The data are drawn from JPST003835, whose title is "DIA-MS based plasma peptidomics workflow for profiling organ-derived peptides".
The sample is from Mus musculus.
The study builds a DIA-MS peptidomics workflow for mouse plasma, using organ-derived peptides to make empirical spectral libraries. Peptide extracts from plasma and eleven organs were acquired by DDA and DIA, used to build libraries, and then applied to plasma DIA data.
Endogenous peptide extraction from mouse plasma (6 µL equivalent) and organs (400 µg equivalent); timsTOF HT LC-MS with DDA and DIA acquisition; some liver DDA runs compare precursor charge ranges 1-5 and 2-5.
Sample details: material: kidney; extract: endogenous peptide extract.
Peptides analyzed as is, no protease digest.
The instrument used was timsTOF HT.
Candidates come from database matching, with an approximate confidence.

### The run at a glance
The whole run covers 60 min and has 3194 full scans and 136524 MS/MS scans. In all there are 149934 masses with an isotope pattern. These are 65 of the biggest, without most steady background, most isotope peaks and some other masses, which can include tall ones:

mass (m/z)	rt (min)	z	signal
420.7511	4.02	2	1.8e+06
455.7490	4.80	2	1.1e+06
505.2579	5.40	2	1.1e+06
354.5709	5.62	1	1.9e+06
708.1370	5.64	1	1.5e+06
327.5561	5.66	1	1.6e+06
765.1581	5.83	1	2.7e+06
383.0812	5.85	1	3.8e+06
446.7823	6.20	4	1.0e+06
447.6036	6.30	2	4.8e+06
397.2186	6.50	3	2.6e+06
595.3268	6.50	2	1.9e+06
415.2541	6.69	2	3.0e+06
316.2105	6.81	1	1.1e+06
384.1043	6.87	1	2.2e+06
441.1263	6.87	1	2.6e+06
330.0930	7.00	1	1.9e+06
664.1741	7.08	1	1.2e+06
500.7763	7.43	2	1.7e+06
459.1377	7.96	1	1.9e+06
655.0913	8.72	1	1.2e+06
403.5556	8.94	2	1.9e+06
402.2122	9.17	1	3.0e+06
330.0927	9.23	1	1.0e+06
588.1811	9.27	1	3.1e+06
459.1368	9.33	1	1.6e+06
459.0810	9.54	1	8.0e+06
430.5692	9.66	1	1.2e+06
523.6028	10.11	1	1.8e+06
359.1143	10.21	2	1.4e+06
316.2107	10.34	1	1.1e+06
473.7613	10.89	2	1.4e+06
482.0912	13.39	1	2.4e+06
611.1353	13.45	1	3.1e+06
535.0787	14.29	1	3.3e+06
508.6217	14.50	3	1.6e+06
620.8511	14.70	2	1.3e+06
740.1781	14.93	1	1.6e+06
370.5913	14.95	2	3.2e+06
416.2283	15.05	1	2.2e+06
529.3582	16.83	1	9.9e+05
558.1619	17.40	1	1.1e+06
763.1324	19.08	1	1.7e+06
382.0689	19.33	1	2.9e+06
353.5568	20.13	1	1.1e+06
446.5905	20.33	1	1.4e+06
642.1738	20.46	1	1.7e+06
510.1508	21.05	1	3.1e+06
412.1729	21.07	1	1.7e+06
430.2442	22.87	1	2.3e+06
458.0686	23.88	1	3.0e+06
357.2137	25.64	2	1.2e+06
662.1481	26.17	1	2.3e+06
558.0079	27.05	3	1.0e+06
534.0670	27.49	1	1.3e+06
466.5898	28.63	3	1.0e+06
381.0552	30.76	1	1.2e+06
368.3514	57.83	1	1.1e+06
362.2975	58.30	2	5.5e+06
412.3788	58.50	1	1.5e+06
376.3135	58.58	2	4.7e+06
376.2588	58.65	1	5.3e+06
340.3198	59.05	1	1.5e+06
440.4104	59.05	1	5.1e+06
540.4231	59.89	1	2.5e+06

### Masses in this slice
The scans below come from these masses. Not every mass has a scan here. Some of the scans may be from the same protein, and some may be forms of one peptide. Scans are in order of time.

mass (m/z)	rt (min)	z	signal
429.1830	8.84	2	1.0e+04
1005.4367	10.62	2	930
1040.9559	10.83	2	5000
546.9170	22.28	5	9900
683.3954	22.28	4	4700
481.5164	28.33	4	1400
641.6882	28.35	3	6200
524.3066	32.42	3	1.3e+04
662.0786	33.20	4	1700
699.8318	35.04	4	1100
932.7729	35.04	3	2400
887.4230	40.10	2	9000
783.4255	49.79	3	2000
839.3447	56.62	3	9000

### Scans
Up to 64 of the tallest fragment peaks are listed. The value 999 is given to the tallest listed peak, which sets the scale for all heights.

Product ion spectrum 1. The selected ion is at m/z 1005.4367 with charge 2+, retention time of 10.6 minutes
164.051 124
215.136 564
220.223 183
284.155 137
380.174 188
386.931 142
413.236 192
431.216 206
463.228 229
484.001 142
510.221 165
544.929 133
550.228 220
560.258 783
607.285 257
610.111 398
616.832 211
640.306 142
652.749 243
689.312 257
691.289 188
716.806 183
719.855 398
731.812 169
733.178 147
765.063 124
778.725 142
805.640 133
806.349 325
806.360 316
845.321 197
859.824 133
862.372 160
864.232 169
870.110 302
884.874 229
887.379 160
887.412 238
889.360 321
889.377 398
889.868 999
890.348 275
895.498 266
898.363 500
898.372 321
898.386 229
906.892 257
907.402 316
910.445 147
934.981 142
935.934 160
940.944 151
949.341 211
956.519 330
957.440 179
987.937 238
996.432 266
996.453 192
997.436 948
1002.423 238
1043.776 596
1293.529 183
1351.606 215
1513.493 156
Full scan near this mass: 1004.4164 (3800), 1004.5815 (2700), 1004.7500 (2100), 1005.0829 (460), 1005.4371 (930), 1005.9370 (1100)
Likeliest peptide: AQSPQQHSSGDPTEEESPV (prob. 90%)
Peaks accounted for: 215.136 y2 | 431.216 y4 | 560.258 y5 | 689.312 y6 | 887.412 y8 | 1002.423 y9 | 862.372 y16²⁺ | 640.306 b6 | 898.372 b17²⁺ | 284.155 y3-H2O | 716.806 b14-H2O²⁺ | 889.360 b17-H2O²⁺ | 889.868 b17-NH3²⁺ | 996.432 parent-H2O²⁺

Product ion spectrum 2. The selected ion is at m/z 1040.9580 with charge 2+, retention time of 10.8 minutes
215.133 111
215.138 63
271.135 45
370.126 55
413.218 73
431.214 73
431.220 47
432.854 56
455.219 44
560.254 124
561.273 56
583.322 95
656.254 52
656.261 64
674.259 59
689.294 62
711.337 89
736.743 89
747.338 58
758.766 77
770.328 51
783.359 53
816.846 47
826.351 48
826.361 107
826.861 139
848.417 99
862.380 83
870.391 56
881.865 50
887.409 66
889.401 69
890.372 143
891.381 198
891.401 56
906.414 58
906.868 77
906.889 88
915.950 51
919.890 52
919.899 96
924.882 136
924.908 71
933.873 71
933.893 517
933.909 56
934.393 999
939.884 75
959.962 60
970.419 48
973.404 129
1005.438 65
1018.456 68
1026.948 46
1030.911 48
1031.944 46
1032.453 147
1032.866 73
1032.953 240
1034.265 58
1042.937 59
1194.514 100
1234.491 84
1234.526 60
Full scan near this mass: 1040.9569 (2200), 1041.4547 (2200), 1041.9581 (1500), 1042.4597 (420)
Compared with scan 1, the neutral mass is about 71.04 Da heavier. Recurring here: that scan's y2, y4, y5, y8 and y16²⁺. Moved by the same mass, divided by the ion's charge: that scan's b6 to 711.337 (b7 here), b17²⁺ to 933.893 (b18²⁺ here).
Likeliest peptide: AAQSPQQHSSGDPTEEESPV (prob. 99%)
Peaks accounted for: 215.138 y2 | 431.214 y4 | 560.254 y5 | 689.294 y6 | 887.409 y8 | 862.380 y16²⁺ | 1005.438 y19²⁺ | 271.135 b3 | 455.219 b5 | 711.337 b7 | 848.417 b8 | 1194.514 b12 | 890.372 b17²⁺ | 933.893 b18²⁺ | 816.846 b16-H2O²⁺ | 881.865 b17-NH3²⁺ | 924.882 b18-H2O²⁺ | 973.404 b19-H2O²⁺ | 1031.944 parent-H2O²⁺ | 1032.453 parent-NH3²⁺ | 934.393 b18²⁺ iso1 | 1032.953 parent-NH3²⁺ iso1

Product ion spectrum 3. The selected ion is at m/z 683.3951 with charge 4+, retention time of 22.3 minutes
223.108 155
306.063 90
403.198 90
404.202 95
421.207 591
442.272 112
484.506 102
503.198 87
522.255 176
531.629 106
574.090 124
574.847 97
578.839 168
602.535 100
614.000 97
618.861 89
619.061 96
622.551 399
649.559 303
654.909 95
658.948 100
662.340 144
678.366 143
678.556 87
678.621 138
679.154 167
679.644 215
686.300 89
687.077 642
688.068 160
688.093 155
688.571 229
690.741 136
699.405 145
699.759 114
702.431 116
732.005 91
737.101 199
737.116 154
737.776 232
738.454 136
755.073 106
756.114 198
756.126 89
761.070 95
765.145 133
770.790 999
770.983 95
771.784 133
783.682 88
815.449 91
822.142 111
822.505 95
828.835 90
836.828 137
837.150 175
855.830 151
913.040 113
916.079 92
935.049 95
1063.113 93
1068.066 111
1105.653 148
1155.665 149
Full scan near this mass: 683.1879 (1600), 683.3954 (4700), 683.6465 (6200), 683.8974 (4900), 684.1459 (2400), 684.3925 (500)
Likeliest peptide: GKKQPLRTHNLKPRDLNVLTPTGF (prob. 90%)
Peaks accounted for: 223.108 y2 | 421.207 y4 | 522.255 y5 | 442.272 b4 | 699.405 b18³⁺ | 737.101 b19³⁺ | 1155.665 b20²⁺ | 770.790 b20³⁺ | 836.828 b22³⁺ | 855.830 b23³⁺ | 403.198 y4-H2O

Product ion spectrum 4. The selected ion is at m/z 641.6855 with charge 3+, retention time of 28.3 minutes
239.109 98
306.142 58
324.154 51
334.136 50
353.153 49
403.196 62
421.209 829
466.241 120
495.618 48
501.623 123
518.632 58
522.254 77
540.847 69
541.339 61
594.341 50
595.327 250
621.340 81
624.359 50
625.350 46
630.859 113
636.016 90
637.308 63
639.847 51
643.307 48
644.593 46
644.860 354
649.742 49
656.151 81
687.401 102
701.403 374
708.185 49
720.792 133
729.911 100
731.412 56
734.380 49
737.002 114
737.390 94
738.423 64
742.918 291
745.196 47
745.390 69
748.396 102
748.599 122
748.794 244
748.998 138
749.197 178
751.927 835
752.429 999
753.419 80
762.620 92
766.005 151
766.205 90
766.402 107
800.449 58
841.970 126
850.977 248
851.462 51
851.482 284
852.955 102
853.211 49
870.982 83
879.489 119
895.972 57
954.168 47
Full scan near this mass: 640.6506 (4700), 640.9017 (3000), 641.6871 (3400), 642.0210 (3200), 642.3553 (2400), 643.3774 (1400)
Likeliest peptide: THNLKPRDLNVLTPTGF (prob. 99%)
Peaks accounted for: 324.154 y3 | 421.209 y4 | 522.254 y5 | 353.153 b3 | 466.241 b4 | 594.341 b5 | 595.327 b10²⁺ | 644.860 b11²⁺ | 701.403 b12²⁺ | 751.927 b13²⁺ | 800.449 b14²⁺ | 850.977 b15²⁺ | 879.489 b16²⁺ | 306.142 y3-H2O | 403.196 y4-H2O | 742.918 b13-H2O²⁺ | 841.970 b15-H2O²⁺ | 870.982 b16-NH3²⁺ | 636.016 parent-NH3³⁺ | 752.429 b13²⁺ iso1 | 851.482 b15²⁺ iso1

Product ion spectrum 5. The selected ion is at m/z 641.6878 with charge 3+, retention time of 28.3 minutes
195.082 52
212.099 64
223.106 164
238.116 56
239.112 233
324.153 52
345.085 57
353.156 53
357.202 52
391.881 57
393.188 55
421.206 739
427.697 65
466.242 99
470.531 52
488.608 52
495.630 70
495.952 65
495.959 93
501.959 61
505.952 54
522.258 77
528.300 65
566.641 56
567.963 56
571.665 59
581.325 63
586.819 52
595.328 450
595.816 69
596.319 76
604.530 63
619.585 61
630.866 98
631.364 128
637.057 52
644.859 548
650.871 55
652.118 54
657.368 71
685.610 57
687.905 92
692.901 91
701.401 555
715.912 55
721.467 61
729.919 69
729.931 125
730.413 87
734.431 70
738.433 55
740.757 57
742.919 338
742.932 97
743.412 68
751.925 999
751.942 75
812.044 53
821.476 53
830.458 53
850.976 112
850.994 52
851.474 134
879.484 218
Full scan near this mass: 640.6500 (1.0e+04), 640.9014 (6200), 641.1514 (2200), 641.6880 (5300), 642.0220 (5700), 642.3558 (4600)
The same precursor as scan 4 and at about the same time. Shared peaks include scan 4's b11²⁺, b12²⁺, b13²⁺, b15²⁺, b16²⁺, y3, y4 and y5.
Likeliest peptide: THNLKPRDLNVLTPTGF (prob. 99%)
Peaks accounted for: 223.106 y2 | 324.153 y3 | 421.206 y4 | 522.258 y5 | 239.112 b2 | 353.156 b3 | 466.242 b4 | 595.328 b10²⁺ | 644.859 b11²⁺ | 701.401 b12²⁺ | 751.925 b13²⁺ | 850.976 b15²⁺ | 879.484 b16²⁺ | 830.458 b7-NH3 | 586.819 b10-NH3²⁺ | 692.901 b12-NH3²⁺ | 742.919 b13-H2O²⁺ | 743.412 b13-NH3²⁺ | 851.474 b15²⁺ iso1

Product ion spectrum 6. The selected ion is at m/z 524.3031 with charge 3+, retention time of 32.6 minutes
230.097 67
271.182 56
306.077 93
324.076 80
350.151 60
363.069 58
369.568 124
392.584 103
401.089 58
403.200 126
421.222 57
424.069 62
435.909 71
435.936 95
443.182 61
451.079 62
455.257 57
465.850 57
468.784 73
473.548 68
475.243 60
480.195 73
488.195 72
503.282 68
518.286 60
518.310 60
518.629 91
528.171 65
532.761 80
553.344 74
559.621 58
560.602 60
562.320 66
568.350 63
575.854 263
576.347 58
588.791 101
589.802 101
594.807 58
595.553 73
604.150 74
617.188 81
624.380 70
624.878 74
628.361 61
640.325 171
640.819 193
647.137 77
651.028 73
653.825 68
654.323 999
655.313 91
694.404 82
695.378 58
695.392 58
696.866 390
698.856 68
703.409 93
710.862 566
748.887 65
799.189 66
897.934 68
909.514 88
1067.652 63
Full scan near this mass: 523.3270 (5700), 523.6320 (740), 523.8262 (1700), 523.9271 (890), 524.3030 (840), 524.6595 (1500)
Against scan 4, the neutral mass is about 352.15 Da lighter. Moved by the same mass, divided by the ion's charge: scan 4's b11²⁺ to 468.784 (b8²⁺ here), b13²⁺ to 575.854 (b10²⁺ here), b14²⁺ to 624.380 (b11²⁺ here), b16²⁺ to 703.409 (b13²⁺ here).
Likeliest peptide: LKPRDLNVLTPTGF (prob. 75%)
Peaks accounted for: 468.784 b8²⁺ | 575.854 b10²⁺ | 624.380 b11²⁺ | 703.409 b13²⁺ | 403.200 y4-H2O | 694.404 b13-H2O²⁺ | 518.629 parent-NH3³⁺ | 624.878 b11²⁺ iso1

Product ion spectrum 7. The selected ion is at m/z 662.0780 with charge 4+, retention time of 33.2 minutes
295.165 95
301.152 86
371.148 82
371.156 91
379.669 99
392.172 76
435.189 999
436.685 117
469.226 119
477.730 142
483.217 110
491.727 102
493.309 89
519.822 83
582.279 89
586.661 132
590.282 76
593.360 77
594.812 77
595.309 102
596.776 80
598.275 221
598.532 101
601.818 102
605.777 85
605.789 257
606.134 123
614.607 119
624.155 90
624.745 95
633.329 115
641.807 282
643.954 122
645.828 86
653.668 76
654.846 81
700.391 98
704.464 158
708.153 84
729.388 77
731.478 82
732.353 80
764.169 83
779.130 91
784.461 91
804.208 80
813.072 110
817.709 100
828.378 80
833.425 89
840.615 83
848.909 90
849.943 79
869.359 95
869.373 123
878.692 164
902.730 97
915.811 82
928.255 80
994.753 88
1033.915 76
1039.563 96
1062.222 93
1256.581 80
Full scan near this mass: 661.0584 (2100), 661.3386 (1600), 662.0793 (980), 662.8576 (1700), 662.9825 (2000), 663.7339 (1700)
Likeliest peptide: SHRDMNQILDAYENKKPFYLY (prob. 90%)
Peaks accounted for: 295.165 y2 | 371.156 b6²⁺ | 869.373 b7 | 435.189 b7²⁺ | 491.727 b8²⁺ | 605.789 b10²⁺ | 483.217 b8-NH3²⁺ | 596.776 b10-H2O²⁺

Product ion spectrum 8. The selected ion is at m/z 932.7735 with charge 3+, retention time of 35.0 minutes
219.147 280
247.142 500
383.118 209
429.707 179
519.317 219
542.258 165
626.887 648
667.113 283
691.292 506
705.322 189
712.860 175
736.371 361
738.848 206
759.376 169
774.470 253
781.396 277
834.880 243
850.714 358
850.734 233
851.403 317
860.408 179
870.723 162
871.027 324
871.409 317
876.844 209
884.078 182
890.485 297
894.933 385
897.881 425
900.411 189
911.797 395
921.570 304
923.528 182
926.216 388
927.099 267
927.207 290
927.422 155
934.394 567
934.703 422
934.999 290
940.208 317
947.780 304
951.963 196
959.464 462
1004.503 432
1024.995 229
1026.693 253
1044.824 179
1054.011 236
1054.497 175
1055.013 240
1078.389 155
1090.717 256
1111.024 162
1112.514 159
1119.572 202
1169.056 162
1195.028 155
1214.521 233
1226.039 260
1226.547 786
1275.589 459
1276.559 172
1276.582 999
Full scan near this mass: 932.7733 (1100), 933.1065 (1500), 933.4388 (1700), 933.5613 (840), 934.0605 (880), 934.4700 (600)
Likeliest peptide: FVVDDDGFIEDRYIDINEVHEEK (prob. 90%)
Peaks accounted for: 542.258 y4 | 1112.514 y9 | 894.933 y14²⁺ | 1024.995 y16²⁺ | 1111.024 y18²⁺ | 1226.039 y20²⁺ | 1275.589 y21²⁺ | 247.142 b2 | 691.292 b6 | 900.411 b15²⁺ | 219.147 a2 | 927.099 parent-NH3³⁺

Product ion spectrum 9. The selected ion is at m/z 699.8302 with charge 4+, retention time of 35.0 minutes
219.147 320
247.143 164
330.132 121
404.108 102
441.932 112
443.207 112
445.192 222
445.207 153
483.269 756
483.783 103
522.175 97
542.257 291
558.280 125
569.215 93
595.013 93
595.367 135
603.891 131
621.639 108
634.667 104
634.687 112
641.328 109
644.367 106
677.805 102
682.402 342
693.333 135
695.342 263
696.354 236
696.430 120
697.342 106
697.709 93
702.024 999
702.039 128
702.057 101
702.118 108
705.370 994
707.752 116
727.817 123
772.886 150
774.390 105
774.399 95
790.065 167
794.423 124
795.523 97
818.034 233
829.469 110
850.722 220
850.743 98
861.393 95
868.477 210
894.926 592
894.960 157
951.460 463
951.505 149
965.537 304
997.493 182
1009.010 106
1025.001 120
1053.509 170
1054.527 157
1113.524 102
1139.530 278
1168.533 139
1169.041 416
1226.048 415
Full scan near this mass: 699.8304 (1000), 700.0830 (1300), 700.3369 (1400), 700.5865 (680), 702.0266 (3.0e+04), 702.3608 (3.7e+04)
Same neutral mass as scan 8, at another charge and at about the same time. Recurring here: scan 8's b2, y4, y14²⁺, y16²⁺ and y20²⁺.
Likeliest peptide: FVVDDDGFIEDRYIDINEVHEEK (prob. 99%)
Peaks accounted for: 542.257 y4 | 641.328 y5 | 997.493 y8 | 772.886 y12²⁺ | 894.926 y14²⁺ | 951.460 y15²⁺ | 1025.001 y16²⁺ | 1053.509 y17²⁺ | 1168.533 y19²⁺ | 1226.048 y20²⁺ | 850.722 y21³⁺ | 247.143 b2 | 219.147 a2

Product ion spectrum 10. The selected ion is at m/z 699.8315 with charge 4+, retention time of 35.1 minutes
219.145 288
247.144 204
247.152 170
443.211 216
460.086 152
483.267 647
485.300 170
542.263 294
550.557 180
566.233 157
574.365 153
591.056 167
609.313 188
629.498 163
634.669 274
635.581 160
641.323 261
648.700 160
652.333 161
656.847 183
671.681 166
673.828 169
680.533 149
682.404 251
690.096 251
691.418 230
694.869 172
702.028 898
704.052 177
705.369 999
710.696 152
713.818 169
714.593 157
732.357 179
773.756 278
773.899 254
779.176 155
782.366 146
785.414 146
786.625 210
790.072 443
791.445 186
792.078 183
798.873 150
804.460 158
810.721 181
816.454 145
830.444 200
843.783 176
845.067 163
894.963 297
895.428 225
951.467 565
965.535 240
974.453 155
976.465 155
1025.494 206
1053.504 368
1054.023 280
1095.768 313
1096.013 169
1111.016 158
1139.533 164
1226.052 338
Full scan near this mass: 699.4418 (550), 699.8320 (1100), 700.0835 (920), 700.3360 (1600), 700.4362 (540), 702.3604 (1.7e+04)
Same neutral mass as scan 8, at another charge and at about the same time. Shared peaks include scan 8's b2, y4, y18²⁺ and y20²⁺.
Likeliest peptide: FVVDDDGFIEDRYIDINEVHEEK (prob. 90%)
Peaks accounted for: 542.263 y4 | 641.323 y5 | 951.467 y15²⁺ | 1053.504 y17²⁺ | 1111.016 y18²⁺ | 1226.052 y20²⁺ | 247.144 b2 | 219.145 a2

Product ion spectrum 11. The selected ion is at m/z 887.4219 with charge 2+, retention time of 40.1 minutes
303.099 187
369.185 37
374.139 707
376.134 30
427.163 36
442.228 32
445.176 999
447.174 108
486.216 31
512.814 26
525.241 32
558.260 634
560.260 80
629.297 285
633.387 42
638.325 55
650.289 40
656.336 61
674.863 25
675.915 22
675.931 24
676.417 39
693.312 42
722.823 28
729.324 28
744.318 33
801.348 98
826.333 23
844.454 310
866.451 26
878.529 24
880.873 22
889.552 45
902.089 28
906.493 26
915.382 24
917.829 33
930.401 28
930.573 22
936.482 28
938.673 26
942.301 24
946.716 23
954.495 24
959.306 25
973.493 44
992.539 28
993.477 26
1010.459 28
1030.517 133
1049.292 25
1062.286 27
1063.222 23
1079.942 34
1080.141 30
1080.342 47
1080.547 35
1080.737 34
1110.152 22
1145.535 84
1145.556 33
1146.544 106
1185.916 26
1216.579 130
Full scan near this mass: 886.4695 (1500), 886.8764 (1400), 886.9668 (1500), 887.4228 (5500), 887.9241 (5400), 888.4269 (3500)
Likeliest peptide: [+42.0106]-MEAALADGEPDRSSLLG (prob. 99%)
Peaks accounted for: 844.454 y8 | 973.493 y9 | 1030.517 y10 | 1145.535 y11 | 1216.579 y12 | 303.099 b2 | 374.139 b3 | 445.176 b4 | 558.260 b5 | 629.297 b6 | 744.318 b7 | 801.348 b8 | 930.401 b9 | 693.312 b13²⁺ | 656.336 y13-H2O²⁺ | 427.163 b4-H2O | 369.185 internal PDR | 1146.544 y11 iso1

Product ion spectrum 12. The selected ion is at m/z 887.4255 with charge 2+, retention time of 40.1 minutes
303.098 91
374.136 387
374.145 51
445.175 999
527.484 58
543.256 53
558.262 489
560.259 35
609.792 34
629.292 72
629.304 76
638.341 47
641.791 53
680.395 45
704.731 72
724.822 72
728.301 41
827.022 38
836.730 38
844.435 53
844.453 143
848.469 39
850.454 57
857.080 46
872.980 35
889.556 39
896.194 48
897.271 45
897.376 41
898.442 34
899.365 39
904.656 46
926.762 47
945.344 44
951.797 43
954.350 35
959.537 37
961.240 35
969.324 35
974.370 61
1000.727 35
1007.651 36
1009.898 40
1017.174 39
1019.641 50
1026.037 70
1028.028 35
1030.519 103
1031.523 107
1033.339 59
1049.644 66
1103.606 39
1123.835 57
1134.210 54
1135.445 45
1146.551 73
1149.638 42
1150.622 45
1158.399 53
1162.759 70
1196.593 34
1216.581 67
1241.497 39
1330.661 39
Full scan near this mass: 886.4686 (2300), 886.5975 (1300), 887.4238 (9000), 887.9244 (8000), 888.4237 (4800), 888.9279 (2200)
Same precursor as scan 11 and at about the same time. Shared peaks include scan 11's b2, b3, b4, b5, b6, y8, y10 and y12.
Likeliest peptide: [+42.0106]-MEAALADGEPDRSSLLG (prob. 90%)
Peaks accounted for: 844.453 y8 | 1030.519 y10 | 1216.581 y12 | 303.098 b2 | 374.136 b3 | 445.175 b4 | 558.262 b5 | 629.292 b6 | 728.301 b14-NH3²⁺ | 1031.523 y10 iso1

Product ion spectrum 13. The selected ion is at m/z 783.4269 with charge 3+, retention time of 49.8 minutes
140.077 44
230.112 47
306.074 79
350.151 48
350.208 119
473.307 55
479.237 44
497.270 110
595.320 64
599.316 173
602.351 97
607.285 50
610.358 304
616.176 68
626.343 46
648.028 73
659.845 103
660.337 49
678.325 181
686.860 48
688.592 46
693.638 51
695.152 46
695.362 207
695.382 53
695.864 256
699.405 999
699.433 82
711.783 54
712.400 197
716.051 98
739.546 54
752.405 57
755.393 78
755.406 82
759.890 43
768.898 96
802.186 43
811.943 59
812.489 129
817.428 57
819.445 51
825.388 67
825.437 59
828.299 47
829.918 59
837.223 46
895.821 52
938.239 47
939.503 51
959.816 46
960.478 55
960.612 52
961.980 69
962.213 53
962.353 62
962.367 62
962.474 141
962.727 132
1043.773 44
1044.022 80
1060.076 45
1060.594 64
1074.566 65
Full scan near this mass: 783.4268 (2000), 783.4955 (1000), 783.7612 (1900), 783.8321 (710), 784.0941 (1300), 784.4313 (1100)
Likeliest peptide: TQQQLIKYWEAFLPEAKAIA (prob. 99%)
Peaks accounted for: 473.307 y5 | 602.351 y6 | 699.405 y7 | 350.208 y7²⁺ | 812.489 y8 | 1060.076 y18²⁺ | 230.112 b2 | 599.316 b5 | 712.400 b6 | 595.320 b9²⁺ | 659.845 b10²⁺ | 695.362 b11²⁺ | 768.898 b12²⁺ | 825.437 b13²⁺ | 695.382 b6-NH3 | 759.890 b12-H2O²⁺ | 350.151 internal YW | 497.270 internal PEAKA | 607.285 internal KYWE | 610.358 internal PEAKAI | 695.864 b11²⁺ iso1

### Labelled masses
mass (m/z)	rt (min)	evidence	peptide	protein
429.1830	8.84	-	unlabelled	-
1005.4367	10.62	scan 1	AQSPQQHSSGDPTEEESPV	Slc16a1
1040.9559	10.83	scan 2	AAQSPQQHSSGDPTEEESPV	Slc16a1
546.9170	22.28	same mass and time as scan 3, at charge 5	GKKQPLRTHNLKPRDLNVLTPTGF	P33monox
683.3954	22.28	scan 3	GKKQPLRTHNLKPRDLNVLTPTGF	P33monox
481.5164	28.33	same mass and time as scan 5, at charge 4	THNLKPRDLNVLTPTGF	P33monox
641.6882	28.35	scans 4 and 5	THNLKPRDLNVLTPTGF	P33monox
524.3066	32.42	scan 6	LKPRDLNVLTPTGF (uncertain)	P33monox, if the peptide is right
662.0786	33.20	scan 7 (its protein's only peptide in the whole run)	SHRDMNQILDAYENKKPFYLY	Wars1 (rests on one peptide)
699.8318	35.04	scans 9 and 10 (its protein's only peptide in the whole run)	FVVDDDGFIEDRYIDINEVHEEK	Lrrc19 (rests on one peptide)
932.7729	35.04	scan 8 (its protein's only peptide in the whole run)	FVVDDDGFIEDRYIDINEVHEEK	Lrrc19 (rests on one peptide)
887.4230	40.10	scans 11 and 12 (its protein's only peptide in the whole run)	[+42.0106]-MEAALADGEPDRSSLLG	Osbpl8 (rests on one peptide)
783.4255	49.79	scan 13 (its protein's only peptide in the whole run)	TQQQLIKYWEAFLPEAKAIA	Snx2 (rests on one peptide)
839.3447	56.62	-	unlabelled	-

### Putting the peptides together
- Scans 1 and 2: 2 peptides of Monocarboxylate transporter 1 (Slc16a1, P53986). These scans cover residues 474-493 of its 493 residues.
- Scans 3, 4 and 5: 2 peptides of Putative monooxygenase p33MONOX (P33monox, Q9DBN4). These scans cover residues 280-303 of its 303 residues. Scan 6 may belong here too.